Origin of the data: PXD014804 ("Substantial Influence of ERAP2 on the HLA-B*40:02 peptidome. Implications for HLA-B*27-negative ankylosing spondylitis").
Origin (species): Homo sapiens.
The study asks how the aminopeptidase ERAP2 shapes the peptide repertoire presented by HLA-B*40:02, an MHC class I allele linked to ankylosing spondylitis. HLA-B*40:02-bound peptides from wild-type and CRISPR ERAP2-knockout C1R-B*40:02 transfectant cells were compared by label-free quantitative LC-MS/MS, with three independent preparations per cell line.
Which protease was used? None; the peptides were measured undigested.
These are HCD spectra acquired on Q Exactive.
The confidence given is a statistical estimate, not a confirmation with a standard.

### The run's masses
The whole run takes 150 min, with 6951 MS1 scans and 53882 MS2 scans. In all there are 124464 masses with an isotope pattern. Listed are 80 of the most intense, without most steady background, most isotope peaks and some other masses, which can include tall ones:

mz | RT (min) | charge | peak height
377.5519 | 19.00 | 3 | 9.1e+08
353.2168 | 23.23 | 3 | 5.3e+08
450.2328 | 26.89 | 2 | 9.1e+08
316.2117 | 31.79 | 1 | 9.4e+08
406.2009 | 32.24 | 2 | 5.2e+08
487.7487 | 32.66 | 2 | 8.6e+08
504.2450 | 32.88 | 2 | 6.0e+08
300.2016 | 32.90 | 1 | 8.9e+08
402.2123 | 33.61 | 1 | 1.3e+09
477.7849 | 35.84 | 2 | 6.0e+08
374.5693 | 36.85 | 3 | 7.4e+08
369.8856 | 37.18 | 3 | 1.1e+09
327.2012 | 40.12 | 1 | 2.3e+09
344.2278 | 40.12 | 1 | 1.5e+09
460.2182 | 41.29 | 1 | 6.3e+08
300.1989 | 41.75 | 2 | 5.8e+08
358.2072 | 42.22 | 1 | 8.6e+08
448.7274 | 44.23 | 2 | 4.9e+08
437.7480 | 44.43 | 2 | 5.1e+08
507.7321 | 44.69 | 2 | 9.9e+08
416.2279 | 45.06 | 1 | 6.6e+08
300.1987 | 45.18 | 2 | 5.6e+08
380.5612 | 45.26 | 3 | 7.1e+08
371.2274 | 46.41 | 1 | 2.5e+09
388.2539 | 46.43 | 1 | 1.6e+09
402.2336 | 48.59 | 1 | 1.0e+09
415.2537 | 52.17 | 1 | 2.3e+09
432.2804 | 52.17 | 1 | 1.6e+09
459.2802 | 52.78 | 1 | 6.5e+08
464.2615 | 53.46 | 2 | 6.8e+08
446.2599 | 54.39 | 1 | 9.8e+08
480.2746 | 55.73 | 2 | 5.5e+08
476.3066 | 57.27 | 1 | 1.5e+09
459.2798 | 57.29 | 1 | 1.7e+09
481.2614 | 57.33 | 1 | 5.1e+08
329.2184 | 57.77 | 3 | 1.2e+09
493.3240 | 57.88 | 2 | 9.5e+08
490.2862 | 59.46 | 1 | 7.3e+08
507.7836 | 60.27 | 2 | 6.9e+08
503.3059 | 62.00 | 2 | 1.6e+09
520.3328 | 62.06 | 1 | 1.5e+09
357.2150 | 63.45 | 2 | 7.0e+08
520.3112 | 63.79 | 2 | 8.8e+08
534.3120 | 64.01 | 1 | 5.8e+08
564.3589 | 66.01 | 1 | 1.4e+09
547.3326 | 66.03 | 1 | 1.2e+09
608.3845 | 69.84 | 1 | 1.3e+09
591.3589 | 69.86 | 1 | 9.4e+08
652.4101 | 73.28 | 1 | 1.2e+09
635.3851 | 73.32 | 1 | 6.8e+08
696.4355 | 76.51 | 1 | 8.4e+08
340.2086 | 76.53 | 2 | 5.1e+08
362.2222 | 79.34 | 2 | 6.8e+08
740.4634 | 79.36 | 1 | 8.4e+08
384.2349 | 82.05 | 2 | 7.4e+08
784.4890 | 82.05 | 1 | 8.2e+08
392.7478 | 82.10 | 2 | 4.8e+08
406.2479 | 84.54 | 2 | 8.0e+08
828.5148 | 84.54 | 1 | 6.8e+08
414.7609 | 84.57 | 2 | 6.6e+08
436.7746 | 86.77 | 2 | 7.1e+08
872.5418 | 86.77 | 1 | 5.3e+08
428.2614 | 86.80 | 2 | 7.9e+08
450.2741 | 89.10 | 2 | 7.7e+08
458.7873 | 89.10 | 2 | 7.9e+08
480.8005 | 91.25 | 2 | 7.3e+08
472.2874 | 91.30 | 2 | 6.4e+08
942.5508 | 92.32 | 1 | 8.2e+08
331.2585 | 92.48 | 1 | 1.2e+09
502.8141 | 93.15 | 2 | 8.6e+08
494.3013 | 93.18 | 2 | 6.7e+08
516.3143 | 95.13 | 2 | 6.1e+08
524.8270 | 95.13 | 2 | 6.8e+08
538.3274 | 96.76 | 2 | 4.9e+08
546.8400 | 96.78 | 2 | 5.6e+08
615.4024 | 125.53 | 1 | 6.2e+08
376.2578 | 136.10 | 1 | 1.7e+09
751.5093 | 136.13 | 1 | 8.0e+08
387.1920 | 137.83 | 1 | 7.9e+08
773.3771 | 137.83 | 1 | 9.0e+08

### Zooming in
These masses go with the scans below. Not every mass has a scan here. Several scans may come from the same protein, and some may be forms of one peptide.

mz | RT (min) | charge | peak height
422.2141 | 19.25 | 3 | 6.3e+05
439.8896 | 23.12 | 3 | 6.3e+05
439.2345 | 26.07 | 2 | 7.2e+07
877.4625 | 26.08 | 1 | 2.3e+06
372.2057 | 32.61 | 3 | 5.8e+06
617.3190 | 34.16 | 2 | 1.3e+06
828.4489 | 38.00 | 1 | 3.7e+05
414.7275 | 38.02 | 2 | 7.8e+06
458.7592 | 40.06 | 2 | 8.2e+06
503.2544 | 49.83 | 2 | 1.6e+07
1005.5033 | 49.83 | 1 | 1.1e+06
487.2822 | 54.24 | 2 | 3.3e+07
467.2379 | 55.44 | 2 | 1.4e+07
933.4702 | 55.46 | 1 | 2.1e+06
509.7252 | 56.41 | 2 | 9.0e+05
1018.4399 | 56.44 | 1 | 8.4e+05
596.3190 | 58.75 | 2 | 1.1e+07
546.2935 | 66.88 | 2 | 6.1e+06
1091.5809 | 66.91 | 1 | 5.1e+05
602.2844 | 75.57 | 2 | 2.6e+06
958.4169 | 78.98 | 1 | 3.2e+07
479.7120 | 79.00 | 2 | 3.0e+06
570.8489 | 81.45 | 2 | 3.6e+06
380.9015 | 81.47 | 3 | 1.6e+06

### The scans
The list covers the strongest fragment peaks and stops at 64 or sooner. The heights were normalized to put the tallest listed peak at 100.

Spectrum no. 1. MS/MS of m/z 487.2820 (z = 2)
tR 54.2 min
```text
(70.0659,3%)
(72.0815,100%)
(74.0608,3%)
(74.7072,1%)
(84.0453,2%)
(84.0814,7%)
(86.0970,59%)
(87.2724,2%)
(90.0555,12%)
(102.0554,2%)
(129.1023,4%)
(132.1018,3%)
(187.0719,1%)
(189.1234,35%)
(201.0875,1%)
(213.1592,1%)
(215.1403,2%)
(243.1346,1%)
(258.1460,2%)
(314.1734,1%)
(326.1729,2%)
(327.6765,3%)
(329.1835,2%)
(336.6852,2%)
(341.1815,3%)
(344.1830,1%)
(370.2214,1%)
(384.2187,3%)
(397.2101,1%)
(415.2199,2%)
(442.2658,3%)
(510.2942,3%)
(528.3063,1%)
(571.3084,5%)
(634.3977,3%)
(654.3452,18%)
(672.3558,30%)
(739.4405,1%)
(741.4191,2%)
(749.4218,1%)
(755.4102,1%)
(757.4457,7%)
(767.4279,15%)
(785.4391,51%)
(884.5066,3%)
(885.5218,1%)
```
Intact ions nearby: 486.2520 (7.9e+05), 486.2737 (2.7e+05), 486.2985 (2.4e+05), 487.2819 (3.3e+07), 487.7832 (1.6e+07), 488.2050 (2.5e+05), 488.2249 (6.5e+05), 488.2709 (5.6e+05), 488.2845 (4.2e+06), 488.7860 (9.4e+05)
Top hit: KEAIETIVA
Assignment confidence: very high
Close rivals: none close
From: Guanine nucleotide-binding protein G(s) subunit alpha isoforms short (GNAS, P63092)
Identified fragments: immonium V 72.0815, immonium T 74.0608, immonium E-H2O 84.0453, immonium K-NH3 84.0814, immonium L/I 86.0970, y1 90.0555, immonium E 102.0554, y2 189.1234, internal EA 201.0875, internal IV 213.1592, internal TI 215.1403, internal IE 243.1346, b2 258.1460, internal EAI 314.1734, internal IET-H2O 326.1729, b6-H2O^2 327.6765, b3 329.1835, b6^2 336.6852, internal IET 344.1830, b7-H2O^2 384.2187, internal AIET 415.2199, b4 442.2658, b5 571.3084, b6-H2O 654.3452, b6 672.3558, a7 757.4457, b7-H2O 767.4279, b7 785.4391, b8 884.5066

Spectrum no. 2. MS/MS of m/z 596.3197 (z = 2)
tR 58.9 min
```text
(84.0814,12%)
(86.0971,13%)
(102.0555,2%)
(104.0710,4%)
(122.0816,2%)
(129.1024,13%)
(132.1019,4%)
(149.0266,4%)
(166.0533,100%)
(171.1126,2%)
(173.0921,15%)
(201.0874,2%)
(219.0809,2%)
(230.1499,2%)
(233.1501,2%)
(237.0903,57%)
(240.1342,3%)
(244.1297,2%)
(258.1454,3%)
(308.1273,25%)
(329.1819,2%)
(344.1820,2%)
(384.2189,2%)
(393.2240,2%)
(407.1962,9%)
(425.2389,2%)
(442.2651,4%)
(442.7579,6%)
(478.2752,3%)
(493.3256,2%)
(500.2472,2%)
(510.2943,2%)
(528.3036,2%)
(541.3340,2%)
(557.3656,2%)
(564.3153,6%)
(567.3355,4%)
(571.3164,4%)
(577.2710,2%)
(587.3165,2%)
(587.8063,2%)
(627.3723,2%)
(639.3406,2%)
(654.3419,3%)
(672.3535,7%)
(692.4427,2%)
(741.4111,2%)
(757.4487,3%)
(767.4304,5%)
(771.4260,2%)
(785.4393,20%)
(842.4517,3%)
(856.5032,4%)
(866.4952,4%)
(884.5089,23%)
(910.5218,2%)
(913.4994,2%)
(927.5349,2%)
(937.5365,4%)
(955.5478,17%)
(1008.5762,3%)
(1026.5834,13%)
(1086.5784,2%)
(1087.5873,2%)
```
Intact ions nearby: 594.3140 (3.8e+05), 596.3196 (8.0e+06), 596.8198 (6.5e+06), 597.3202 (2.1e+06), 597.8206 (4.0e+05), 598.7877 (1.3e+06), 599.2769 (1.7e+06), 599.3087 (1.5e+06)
Relative to scan 1, this peptide measures about 218.08 Da heavier. Recurring here: scan 1's b2, b3, b4, b6, b7 and b8. Shifted by that mass: that scan's y1 to 308.1273 (y3 here), y2 to 407.1962 (y4 here).
Top hit: KEAIETIVAAM[Oxidation]
Assignment confidence: very high
Close rivals: none close
From: Guanine nucleotide-binding protein G(s) subunit alpha isoforms short (GNAS, P63092)
Identified fragments: immonium K-NH3 84.0814, immonium L/I 86.0971, immonium E 102.0555, y1 166.0533, internal VA 171.1126, y2-CH4SO 173.0921, internal EA 201.0874, y2-H2O 219.0809, a2 230.1499, y2 237.0903, b2-H2O 240.1342, y3-CH4SO 244.1297, b2 258.1454, y3 308.1273, b3 329.1819, internal IET 344.1820, b7-H2O^2 384.2189, b7^2 393.2240, y4 407.1962, b4-NH3 425.2389, b4 442.2651, b8^2 442.7579, b9^2 478.2752, p-CH4SO^2 564.3153, p-H2O^2 587.3165, p-NH3^2 587.8063, b6-H2O 654.3419, b6 672.3535, a7 757.4487, b7-H2O 767.4304, b7 785.4393, b8-H2O 866.4952, b8 884.5089, b9-H2O 937.5365, b9 955.5478, b10-H2O 1008.5762, b10 1026.5834

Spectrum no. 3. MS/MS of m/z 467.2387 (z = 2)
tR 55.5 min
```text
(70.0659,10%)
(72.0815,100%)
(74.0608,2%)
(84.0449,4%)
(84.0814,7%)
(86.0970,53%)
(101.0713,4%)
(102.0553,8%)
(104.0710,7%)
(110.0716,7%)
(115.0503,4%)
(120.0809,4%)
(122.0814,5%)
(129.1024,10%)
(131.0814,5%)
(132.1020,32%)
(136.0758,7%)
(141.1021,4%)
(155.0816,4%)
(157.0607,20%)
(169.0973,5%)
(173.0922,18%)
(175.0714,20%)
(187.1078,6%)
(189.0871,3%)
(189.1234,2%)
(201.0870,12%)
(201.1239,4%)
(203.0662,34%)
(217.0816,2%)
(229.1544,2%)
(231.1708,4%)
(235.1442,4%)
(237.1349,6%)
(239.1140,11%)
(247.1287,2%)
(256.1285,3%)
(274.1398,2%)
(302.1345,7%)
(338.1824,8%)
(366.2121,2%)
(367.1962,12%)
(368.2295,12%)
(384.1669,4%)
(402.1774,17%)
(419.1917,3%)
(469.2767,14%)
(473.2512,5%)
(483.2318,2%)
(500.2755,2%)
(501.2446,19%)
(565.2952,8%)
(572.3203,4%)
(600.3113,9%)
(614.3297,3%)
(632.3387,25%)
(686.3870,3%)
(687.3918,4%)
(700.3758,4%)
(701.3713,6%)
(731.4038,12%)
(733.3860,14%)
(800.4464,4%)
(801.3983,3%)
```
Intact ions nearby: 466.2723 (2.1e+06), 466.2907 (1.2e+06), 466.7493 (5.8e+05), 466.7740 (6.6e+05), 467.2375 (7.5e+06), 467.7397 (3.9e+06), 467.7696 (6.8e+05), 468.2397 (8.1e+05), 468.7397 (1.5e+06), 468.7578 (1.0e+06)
Top hit: SDVYTHVL
Assignment confidence: very high
Close rivals: none close
From: Regulator of MON1-CCZ1 complex (RMC1, Q96DM3)
Identified fragments: immonium V 72.0815, immonium T 74.0608, immonium L/I 86.0970, immonium H 110.0716, y1 132.1020, immonium Y 136.0758, a2 175.0714, b2 203.0662, y2 231.1708, y4^2 235.1442, internal HV 237.1349, internal TH 239.1140, a3 274.1398, b3 302.1345, internal THV 338.1824, y6^2 366.2121, y3 368.2295, internal YTH-H2O 384.1669, internal YTH 402.1774, y4 469.2767, internal VYTH 501.2446, y5-H2O 614.3297, y5 632.3387, y6 731.4038

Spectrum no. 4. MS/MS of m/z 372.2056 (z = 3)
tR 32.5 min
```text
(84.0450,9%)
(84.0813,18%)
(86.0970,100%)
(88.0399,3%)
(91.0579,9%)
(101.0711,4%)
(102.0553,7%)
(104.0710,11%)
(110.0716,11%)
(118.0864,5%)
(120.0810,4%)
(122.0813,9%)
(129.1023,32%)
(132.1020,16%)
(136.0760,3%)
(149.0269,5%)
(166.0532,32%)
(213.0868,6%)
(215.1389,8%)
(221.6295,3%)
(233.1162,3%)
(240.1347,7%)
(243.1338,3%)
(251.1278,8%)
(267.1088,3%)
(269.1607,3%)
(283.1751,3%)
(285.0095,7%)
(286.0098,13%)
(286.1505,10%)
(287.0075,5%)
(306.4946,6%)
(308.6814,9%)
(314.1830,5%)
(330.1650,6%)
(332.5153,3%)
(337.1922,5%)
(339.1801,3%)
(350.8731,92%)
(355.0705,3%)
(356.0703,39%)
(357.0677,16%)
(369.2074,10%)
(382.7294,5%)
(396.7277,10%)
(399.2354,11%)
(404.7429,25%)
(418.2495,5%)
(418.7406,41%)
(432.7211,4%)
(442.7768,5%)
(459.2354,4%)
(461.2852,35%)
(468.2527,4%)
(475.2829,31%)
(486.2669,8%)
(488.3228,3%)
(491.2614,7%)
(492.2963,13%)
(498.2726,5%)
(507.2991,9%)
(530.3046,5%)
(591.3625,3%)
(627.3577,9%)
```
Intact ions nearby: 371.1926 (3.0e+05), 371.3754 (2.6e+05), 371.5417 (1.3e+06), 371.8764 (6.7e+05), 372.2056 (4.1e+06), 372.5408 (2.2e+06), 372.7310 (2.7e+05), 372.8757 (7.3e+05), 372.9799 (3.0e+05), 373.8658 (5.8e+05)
Top hit: RERPPTVIM[Oxidation]
Assignment confidence: very high
Close rivals: none close
From: Serine/threonine-protein kinase TAO2 (TAOK2, Q9UL54)
Identified fragments: immonium E-H2O 84.0450, immonium L/I 86.0970, immonium E 102.0553, y1 166.0532, y2-CH4SO 215.1389, b3^2 221.6295, b2 286.1505, p-CH4SO^3 350.8731, b6^2 369.2074, b7^2 418.7406, b8^2 475.2829

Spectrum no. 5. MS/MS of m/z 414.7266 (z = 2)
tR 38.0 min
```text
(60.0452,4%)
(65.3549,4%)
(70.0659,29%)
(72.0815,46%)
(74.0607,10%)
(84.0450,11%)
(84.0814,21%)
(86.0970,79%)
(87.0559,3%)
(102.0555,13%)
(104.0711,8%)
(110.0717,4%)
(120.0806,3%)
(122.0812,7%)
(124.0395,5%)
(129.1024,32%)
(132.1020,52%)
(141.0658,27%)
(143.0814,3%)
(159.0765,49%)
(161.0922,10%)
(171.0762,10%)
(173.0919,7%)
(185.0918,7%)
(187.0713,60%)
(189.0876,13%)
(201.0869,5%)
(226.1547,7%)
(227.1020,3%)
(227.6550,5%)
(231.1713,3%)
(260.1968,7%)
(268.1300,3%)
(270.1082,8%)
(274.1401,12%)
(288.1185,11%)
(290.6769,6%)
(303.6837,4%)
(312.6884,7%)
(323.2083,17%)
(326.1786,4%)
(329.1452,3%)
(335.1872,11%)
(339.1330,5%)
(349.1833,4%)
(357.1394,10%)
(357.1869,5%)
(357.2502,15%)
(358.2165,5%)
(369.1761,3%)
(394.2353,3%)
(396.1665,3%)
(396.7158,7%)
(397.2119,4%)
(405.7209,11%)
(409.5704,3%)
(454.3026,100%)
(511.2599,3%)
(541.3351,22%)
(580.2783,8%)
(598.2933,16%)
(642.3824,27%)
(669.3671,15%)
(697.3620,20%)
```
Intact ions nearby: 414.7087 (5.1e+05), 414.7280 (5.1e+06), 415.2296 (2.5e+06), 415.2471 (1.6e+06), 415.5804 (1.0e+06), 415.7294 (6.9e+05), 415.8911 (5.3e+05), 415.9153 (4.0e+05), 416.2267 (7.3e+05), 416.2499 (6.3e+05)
Top hit: GETSPPKL
Assignment confidence: very high
Close rivals: none close
From: DNA topoisomerase 3-alpha (TOP3A, Q13472)
Identified fragments: immonium S 60.0452, immonium P 70.0659, immonium T 74.0607, immonium E-H2O 84.0450, immonium K-NH3 84.0814, immonium L/I 86.0970, immonium E 102.0555, y1 132.1020, a2 159.0765, internal TS-CO 161.0922, internal TS-H2O 171.0762, internal SP 185.0918, b2 187.0713, internal TS 189.0876, internal PK 226.1547, y4^2 227.6550, y2 260.1968, b3-H2O 270.1082, b3 288.1185, y6-H2O^2 312.6884, internal PPK 323.2083, b7^2 349.1833, b4-H2O 357.1394, y3 357.2502, p-H2O^2 405.7209, y4 454.3026, y5 541.3351, y6 642.3824

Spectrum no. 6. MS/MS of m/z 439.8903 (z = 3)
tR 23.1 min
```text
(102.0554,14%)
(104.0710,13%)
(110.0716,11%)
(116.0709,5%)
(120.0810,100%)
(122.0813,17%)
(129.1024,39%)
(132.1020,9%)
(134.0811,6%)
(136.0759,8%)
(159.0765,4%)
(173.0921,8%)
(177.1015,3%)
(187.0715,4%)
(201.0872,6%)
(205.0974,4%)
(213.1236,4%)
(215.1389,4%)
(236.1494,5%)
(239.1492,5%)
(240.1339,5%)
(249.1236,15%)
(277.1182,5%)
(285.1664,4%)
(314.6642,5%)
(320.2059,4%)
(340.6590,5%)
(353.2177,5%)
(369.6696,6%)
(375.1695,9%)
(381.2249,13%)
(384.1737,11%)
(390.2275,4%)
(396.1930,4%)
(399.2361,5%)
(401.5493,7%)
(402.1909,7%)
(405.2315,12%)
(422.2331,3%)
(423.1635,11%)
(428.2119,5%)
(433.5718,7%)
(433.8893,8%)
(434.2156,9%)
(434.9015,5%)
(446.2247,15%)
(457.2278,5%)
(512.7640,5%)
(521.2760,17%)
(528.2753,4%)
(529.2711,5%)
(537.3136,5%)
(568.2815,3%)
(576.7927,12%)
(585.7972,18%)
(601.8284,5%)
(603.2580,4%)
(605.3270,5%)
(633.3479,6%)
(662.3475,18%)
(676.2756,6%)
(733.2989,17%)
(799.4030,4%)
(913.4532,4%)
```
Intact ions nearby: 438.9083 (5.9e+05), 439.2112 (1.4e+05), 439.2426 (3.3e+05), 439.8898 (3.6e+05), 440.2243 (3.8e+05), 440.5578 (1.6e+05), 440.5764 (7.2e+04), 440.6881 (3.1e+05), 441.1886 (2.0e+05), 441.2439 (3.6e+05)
Top hit: FEKNHGTRESL
Assignment confidence: very high
Close rivals: none close
From: Pre-mRNA-processing factor 6 (PRPF6, O94906)
Identified fragments: immonium E 102.0554, immonium H 110.0716, immonium F 120.0810, y1 132.1020, internal GT 159.0765, a2 249.1236, b2 277.1182, p-H2O^3 433.8893, p-NH3^3 434.2156, y8^2 457.2278, y9-NH3^2 512.7640, y9^2 521.2760, y10-H2O^2 576.7927, y10^2 585.7972, y5 605.3270, y6 662.3475, y7 799.4030, y8 913.4532

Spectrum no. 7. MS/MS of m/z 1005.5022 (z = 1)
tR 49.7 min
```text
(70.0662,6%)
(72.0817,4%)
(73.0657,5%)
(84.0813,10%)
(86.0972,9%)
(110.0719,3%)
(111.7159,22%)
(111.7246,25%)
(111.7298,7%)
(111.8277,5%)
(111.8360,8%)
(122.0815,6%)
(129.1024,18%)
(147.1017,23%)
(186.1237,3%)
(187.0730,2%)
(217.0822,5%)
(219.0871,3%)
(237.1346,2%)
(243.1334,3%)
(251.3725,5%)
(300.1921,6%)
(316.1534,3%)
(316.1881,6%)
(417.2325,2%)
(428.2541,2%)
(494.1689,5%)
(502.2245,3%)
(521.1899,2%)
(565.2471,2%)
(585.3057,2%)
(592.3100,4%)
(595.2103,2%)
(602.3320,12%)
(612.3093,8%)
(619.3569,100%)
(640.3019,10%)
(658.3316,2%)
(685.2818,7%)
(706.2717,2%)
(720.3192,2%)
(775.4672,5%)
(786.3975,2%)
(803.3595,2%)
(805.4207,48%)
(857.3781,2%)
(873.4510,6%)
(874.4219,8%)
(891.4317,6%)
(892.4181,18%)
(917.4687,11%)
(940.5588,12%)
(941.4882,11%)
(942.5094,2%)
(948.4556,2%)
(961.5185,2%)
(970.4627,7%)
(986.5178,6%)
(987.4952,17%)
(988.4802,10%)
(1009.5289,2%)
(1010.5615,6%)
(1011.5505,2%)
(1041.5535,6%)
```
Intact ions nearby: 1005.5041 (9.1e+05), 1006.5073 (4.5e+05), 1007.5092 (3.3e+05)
Top hit: AEGEPRYAL
Assignment confidence: very high
Close rivals: none close
From: MYG1 exonuclease (MYG1, Q9HB07)
Identified fragments: immonium P 70.0662, immonium L/I 86.0972, internal EG 187.0730, y5-NH3 602.3320, a6 612.3093, y5 619.3569, b6 640.3019, b7 803.3595, y7 805.4207, b8-NH3 857.3781, b8 874.4219, p-H2O 987.4952, p-NH3 988.4802

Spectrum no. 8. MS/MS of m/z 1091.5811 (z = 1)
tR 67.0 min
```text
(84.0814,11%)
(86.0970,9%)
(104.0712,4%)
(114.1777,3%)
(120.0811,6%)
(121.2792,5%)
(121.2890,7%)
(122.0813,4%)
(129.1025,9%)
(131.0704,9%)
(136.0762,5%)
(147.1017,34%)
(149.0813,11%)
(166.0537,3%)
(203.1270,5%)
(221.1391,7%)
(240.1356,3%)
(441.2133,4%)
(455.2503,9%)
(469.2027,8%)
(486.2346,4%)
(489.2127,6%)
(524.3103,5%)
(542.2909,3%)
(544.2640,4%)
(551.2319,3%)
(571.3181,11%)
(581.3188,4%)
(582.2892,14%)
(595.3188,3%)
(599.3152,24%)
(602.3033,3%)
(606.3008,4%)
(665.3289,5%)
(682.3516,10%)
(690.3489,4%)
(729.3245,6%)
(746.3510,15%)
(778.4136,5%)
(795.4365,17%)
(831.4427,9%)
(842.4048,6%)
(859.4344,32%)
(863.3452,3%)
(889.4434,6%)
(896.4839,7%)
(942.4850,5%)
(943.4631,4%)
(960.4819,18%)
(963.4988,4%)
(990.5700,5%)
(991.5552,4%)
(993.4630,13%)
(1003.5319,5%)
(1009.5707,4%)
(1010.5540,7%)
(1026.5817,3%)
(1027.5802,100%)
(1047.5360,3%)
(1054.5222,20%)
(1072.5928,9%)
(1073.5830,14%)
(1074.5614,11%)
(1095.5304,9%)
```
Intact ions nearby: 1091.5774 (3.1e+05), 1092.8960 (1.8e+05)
Top hit: KENNIM[Oxidation]ITL
Assignment confidence: very high
Close rivals: none close
From: STE20-like serine/threonine-protein kinase (SLK, Q9H2G2)
Identified fragments: immonium K-NH3 84.0814, immonium L/I 86.0970, b4-NH3 469.2027, b4 486.2346, internal NNIM[Oxidation] 489.2127, a5 571.3181, b5-NH3 582.2892, b5 599.3152, b6-CH4SO 682.3516, b6-NH3 729.3245, b6 746.3510, b7-CH4SO 795.4365, a7 831.4427, b7-NH3 842.4048, b7 859.4344, b8-CH4SO 896.4839, b8-NH3 943.4631, b8 960.4819, p-CH4SO 1027.5802

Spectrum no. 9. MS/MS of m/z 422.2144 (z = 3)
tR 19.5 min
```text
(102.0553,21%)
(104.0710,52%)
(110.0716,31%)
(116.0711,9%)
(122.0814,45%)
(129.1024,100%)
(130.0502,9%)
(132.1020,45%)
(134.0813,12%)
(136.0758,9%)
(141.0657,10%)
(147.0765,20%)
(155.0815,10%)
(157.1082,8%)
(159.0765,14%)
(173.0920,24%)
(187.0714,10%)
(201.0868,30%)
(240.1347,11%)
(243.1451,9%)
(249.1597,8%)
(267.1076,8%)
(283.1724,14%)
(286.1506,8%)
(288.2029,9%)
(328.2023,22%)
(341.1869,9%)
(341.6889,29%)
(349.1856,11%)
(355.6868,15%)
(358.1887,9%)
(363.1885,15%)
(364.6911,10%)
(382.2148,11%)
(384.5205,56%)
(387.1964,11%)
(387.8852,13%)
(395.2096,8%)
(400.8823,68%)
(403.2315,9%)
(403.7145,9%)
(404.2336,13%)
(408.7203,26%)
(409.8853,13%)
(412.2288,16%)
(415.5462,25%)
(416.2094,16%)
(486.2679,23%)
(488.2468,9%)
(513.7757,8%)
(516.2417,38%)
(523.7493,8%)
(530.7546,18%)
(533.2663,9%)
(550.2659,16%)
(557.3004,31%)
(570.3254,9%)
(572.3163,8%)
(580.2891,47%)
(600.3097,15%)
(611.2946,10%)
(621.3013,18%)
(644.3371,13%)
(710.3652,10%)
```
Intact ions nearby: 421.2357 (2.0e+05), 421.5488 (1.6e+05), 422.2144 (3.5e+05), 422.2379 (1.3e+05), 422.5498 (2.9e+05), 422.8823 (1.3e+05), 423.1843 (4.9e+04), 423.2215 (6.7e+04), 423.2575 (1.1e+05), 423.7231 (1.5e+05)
Top hit: RETEKAM[Oxidation]DRL
Assignment confidence: very high
Close rivals: none close
From: Coordinator of PRMT5 and differentiation stimulator (COPRS, Q9NQ92)
Identified fragments: immonium E 102.0553, y1 132.1020, b2 286.1506, y2 288.2029, b6-H2O^2 349.1856, b6^2 358.1887, b3 387.1964, p-CH4SO^3 400.8823, y3 403.2315, p-H2O^3 416.2094, y4-CH4SO 486.2679, a4 488.2468, b4 516.2417, y4 550.2659, y5-CH4SO 557.3004, y5 621.3013, b5 644.3371

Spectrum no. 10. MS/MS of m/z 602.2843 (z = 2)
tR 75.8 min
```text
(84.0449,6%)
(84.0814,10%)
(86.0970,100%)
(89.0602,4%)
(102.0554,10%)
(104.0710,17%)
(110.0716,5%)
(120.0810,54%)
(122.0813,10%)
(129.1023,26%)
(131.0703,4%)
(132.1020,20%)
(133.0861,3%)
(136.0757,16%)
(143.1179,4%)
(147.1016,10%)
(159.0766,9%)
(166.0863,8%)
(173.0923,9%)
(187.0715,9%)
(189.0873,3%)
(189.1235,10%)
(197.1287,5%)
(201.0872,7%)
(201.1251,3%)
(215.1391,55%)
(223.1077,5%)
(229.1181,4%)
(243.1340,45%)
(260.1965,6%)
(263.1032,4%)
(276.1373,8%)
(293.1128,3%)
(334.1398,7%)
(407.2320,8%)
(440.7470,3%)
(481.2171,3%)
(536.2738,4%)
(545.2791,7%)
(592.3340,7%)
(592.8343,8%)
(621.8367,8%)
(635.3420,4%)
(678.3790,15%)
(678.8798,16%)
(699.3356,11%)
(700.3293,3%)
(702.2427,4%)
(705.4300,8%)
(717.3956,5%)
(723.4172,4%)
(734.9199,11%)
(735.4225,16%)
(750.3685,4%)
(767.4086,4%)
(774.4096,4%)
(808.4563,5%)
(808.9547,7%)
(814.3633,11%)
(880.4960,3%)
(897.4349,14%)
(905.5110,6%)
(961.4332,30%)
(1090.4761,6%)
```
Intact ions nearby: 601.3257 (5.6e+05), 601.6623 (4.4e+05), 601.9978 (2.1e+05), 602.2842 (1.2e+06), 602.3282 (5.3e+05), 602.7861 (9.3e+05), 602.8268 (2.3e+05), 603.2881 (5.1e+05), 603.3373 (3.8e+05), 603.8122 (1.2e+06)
Top hit: LEFDYEM[Oxidation]KL
Assignment confidence: very high
Close rivals: none close
From: Sister chromatid cohesion protein DCC1 (DSCC1, Q9BVC3)
Identified fragments: immonium E-H2O 84.0449, immonium K-NH3 84.0814, immonium L/I 86.0970, immonium E 102.0554, immonium F 120.0810, y1 132.1020, immonium Y 136.0757, a2 215.1391, b2 243.1340, y2 260.1965, internal FD 263.1032, internal M[Oxidation]K 276.1373, internal YE 293.1128, y3 407.2320, y7^2 481.2171, y4 536.2738, y5-CH4SO 635.3420, y5 699.3356, y6-CH4SO 750.3685, y6 814.3633, y7-CH4SO 897.4349, y7 961.4332, y8 1090.4761

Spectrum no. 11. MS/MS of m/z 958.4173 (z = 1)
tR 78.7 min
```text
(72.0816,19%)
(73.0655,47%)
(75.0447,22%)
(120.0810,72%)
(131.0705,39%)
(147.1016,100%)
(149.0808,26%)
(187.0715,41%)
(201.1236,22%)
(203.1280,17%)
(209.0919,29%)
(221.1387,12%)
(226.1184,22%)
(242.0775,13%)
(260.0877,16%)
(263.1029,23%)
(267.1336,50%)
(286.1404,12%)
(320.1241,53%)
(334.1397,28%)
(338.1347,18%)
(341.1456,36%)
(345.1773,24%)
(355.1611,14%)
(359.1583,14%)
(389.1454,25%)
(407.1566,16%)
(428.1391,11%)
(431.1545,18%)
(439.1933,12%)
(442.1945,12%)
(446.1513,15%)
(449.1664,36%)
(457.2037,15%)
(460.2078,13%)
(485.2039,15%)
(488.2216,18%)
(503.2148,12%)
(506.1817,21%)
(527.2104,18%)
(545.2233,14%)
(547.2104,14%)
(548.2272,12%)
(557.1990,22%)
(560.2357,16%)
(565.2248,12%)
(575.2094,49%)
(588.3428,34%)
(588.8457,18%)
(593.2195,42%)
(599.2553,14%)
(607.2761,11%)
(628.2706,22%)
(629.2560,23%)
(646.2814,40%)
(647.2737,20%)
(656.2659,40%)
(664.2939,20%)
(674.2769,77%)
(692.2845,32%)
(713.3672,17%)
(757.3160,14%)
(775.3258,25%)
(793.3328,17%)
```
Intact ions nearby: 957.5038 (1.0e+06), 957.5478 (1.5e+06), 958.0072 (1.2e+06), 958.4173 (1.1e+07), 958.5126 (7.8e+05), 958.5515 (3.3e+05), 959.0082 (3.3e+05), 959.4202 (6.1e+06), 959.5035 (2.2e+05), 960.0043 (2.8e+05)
Top hit: GEFDGSVTF
Assignment confidence: very high
Close rivals: none close
From: Regulator of MON1-CCZ1 complex (RMC1, Q96DM3)
Identified fragments: immonium V 72.0816, immonium F 120.0810, b2 187.0715, internal DGS-H2O 242.0775, internal DGS 260.0877, y2 267.1336, internal FDG 320.1241, b3 334.1397, internal GSVT 345.1773, internal DGSV 359.1583, internal FDGS 407.1566, b4-H2O 431.1545, b4 449.1664, b5 506.1817, a6 565.2248, b6-H2O 575.2094, b6 593.2195, y6-H2O 607.2761, a7 664.2939, b7-H2O 674.2769, b7 692.2845, b8-H2O 775.3258, b8 793.3328

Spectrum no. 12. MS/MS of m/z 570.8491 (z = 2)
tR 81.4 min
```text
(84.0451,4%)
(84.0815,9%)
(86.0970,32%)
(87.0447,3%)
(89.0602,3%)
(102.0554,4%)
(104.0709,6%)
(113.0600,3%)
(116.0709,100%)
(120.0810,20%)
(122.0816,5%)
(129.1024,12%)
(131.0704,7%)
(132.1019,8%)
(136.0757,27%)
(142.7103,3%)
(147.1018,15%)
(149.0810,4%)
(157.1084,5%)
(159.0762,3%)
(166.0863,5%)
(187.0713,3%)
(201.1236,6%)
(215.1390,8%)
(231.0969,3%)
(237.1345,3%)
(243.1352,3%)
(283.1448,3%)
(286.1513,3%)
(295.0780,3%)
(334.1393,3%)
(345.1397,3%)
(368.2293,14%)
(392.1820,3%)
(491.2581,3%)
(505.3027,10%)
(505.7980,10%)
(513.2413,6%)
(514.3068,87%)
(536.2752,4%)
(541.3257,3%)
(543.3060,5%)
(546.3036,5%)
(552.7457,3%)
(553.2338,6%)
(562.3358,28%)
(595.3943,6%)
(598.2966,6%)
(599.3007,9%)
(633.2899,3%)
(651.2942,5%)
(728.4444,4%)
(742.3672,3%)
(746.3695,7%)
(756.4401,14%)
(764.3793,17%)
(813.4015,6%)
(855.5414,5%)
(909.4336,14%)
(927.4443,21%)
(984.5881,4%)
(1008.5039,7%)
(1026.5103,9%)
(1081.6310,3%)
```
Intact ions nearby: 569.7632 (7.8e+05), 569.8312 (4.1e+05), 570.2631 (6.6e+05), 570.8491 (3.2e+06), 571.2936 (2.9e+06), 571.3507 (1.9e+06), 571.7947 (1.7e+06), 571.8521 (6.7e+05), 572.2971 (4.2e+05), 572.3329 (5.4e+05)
Top hit: REFIPLPRL
Assignment confidence: very high
Close rivals: none close
From: Nucleolar pre-ribosomal-associated protein 1 (URB1, O60287)
Identified fragments: immonium E-H2O 84.0451, immonium L/I 86.0970, immonium E 102.0554, immonium F 120.0810, y1 132.1019, b2 286.1513, y3-NH3 368.2293, b8^2 505.3027, b4 546.3036, p-NH3^2 562.3358, y5 595.3943, a6 728.4444, b6 756.4401, y7 855.5414, y8 984.5881

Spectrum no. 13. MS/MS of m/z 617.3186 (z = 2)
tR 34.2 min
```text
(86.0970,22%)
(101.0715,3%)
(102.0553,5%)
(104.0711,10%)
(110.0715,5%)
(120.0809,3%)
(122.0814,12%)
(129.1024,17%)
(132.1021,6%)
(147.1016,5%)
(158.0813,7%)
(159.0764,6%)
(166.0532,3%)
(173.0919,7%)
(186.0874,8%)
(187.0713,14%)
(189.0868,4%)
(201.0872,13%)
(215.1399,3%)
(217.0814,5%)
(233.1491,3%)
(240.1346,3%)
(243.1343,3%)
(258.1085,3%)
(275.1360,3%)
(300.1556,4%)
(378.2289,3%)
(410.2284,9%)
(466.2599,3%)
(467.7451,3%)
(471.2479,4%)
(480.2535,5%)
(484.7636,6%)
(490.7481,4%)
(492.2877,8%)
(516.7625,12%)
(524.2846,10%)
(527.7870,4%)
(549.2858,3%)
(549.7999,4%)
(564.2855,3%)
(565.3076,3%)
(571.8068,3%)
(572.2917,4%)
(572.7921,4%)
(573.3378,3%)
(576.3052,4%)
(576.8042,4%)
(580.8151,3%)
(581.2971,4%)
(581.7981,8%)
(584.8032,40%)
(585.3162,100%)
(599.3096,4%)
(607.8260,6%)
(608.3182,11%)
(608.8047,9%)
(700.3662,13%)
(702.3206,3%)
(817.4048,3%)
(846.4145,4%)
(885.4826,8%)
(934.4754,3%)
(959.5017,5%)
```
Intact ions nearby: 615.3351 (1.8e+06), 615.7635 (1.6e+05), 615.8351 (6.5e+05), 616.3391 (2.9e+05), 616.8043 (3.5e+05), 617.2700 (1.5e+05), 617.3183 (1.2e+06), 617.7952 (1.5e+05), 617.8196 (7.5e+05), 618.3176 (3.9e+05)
Top hit: GELDM[Oxidation]RKIGQA
Assignment confidence: very high
Close rivals: none close
From: Pre-mRNA-processing factor 6 (PRPF6, O94906)
Identified fragments: immonium L/I 86.0970, immonium Q 101.0715, immonium E 102.0553, a2 159.0764, b2 187.0713, y2-NH3 201.0872, y3-NH3 258.1085, y3 275.1360, b3 300.1556, y7-CH4SO^2 378.2289, y7^2 410.2284, y8^2 467.7451, b8-H2O^2 471.2479, b8^2 480.2535, y9-CH4SO^2 492.2877, y9^2 524.2846, b10-NH3^2 564.2855, b10^2 572.7921, p-CH4SO^2 585.3162, p-H2O^2 608.3182, p-NH3^2 608.8047, b7 846.4145, y8 934.4754, b8 959.5017

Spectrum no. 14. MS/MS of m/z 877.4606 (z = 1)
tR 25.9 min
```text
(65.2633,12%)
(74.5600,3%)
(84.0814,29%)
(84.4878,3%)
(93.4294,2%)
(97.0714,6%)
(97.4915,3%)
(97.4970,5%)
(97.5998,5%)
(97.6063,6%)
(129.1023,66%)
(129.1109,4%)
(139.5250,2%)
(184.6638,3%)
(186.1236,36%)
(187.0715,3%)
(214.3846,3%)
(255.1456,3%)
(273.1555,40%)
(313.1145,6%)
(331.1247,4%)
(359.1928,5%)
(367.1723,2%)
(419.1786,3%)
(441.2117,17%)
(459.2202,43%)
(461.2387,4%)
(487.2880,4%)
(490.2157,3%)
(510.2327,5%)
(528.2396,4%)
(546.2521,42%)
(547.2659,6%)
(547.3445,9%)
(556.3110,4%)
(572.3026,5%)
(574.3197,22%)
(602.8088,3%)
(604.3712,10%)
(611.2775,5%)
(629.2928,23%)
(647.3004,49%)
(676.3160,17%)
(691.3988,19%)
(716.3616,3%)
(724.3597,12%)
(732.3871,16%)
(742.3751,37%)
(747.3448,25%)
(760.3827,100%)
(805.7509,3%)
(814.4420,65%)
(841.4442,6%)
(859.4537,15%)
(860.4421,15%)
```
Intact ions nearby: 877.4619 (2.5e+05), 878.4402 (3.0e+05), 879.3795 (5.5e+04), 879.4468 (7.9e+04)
Top hit: GESGKSTIV
Assignment confidence: very high
Close rivals: none close
From: Guanine nucleotide-binding protein G(s) subunit alpha isoforms short (GNAS, P63092) (or a close relative)
Identified fragments: immonium K-NH3 84.0814, internal GK 186.1236, b2 187.0715, internal SGK-H2O 255.1456, internal SGK 273.1555, b4-H2O 313.1145, b4 331.1247, b5-H2O 441.2117, b5 459.2202, b6-H2O 528.2396, b6 546.2521, y5 547.3445, y6 604.3712, b7-H2O 629.2928, b7 647.3004, y7 691.3988, a8 732.3871, b8-H2O 742.3751, b8 760.3827, p-H2O 859.4537, p-NH3 860.4421

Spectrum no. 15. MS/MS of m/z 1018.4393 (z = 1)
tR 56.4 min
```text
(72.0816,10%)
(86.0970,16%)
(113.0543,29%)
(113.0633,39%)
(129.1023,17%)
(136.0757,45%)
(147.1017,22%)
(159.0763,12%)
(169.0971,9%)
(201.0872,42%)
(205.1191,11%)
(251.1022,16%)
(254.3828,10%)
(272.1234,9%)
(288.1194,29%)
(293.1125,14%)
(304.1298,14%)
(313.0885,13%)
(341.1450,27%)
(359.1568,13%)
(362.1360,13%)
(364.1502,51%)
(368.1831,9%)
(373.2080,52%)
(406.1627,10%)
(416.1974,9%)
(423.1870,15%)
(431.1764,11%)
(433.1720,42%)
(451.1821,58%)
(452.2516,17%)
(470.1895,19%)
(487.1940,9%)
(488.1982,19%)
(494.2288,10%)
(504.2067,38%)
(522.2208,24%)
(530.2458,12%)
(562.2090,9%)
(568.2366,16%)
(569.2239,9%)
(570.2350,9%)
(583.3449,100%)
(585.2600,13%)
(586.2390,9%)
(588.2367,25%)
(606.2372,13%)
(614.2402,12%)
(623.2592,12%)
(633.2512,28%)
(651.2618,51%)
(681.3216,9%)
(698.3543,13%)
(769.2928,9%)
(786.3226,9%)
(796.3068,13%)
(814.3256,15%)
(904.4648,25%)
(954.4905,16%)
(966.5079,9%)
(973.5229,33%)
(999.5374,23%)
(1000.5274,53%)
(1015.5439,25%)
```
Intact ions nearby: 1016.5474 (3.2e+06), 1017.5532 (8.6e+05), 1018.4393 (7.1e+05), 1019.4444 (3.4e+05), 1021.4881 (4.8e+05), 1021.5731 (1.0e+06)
Top hit: AEYSAEYSV
Assignment confidence: very high
Close rivals: none close
From: Adenylate cyclase type 3 (ADCY3, O60266)
Identified fragments: immonium V 72.0816, immonium Y 136.0757, b2 201.0872, y2 205.1191, internal SAE 288.1194, b3 364.1502, y3 368.1831, a4 423.1870, b4-H2O 433.1720, b4 451.1821, a5 494.2288, b5-H2O 504.2067, b5 522.2208, b6-H2O 633.2512, b6 651.2618, b7 814.3256

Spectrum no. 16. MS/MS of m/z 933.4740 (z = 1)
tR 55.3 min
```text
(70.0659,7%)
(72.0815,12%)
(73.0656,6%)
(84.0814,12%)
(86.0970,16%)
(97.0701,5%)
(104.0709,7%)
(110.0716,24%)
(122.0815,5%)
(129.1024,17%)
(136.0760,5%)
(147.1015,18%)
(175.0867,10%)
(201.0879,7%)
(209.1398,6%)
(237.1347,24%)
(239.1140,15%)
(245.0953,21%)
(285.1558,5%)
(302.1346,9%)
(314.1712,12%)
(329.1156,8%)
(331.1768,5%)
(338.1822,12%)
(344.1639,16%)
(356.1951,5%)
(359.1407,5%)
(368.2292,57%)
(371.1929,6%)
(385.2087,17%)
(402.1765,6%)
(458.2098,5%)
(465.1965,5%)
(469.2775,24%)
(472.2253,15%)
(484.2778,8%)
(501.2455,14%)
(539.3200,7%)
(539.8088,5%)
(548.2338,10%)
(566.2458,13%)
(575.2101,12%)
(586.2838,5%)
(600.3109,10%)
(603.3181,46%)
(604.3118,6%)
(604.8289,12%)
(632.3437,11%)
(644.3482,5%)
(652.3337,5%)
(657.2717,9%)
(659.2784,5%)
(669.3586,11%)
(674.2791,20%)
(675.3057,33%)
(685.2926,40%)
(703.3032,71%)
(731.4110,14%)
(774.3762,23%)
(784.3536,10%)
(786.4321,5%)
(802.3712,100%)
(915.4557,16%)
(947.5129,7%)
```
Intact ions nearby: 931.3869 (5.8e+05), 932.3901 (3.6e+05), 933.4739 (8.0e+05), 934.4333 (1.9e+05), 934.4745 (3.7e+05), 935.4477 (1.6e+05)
The same neutral mass as scan 3, in a different charge state and at about the same time. Recurring here: that scan's b3, y3, y4, y5 and y6.
Top hit: SDVYTHVL
Assignment confidence: high
Close rivals: none close
From: Regulator of MON1-CCZ1 complex (RMC1, Q96DM3)
Identified fragments: immonium V 72.0815, immonium L/I 86.0970, immonium H 110.0716, immonium Y 136.0760, internal HV-CO 209.1398, internal HV 237.1347, internal TH 239.1140, b3 302.1346, internal THV 338.1822, y3 368.2292, internal YTH 402.1765, b4 465.1965, y4 469.2775, internal VYTH 501.2455, b5-H2O 548.2338, b5 566.2458, y5 632.3437, a6 675.3057, b6-H2O 685.2926, b6 703.3032, y6 731.4110, a7 774.3762, b7-H2O 784.3536, b7 802.3712, p-H2O 915.4557

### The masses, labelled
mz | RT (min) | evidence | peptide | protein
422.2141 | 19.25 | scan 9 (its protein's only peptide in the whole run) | RETEKAM[Oxidation]DRL | COPRS (rests on one peptide)
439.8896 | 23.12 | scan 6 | FEKNHGTRESL | PRPF6
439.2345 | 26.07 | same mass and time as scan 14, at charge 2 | GESGKSTIV | GNAS (or a close relative)
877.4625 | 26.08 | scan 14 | GESGKSTIV | GNAS (or a close relative)
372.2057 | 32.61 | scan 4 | RERPPTVIM[Oxidation] | TAOK2
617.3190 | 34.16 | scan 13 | GELDM[Oxidation]RKIGQA | PRPF6
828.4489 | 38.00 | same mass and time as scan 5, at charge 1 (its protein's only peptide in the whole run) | GETSPPKL | TOP3A (rests on one peptide)
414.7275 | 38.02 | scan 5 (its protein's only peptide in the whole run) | GETSPPKL | TOP3A (rests on one peptide)
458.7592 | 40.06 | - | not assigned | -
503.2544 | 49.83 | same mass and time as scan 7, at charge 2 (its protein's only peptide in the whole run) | AEGEPRYAL | MYG1 (rests on one peptide)
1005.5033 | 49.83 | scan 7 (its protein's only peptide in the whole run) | AEGEPRYAL | MYG1 (rests on one peptide)
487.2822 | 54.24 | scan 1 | KEAIETIVA | GNAS
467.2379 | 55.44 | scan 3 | SDVYTHVL | RMC1
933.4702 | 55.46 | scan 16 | SDVYTHVL | RMC1
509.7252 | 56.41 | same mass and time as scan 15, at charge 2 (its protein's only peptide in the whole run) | AEYSAEYSV | ADCY3 (rests on one peptide)
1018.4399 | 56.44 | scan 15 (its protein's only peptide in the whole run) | AEYSAEYSV | ADCY3 (rests on one peptide)
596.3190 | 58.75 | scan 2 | KEAIETIVAAM[Oxidation] | GNAS
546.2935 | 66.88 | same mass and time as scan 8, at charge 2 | KENNIM[Oxidation]ITL | SLK
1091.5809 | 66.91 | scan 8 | KENNIM[Oxidation]ITL | SLK
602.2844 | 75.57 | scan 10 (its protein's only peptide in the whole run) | LEFDYEM[Oxidation]KL | DSCC1 (rests on one peptide)
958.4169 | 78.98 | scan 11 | GEFDGSVTF | RMC1
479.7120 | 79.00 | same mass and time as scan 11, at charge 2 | GEFDGSVTF | RMC1
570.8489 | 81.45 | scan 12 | REFIPLPRL | URB1
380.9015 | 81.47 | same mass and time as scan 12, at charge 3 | REFIPLPRL | URB1

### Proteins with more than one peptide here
- Scans 1, 2 and 14: 3 peptides of Guanine nucleotide-binding protein G(s) subunit alpha isoforms short (GNAS, P63092). These scans cover residues 49-57 and 100-110 of its 394 residues. 1 of the peptides could also come from a close relative.
- Scans 3, 11 and 16: 2 peptides of Regulator of MON1-CCZ1 complex (RMC1, Q96DM3). These scans cover residues 294-302 and 458-465 of its 657 residues.
- Scans 6 and 13: 2 peptides of Pre-mRNA-processing factor 6 (PRPF6, O94906). These scans cover residues 236-246 and 583-593 of its 941 residues.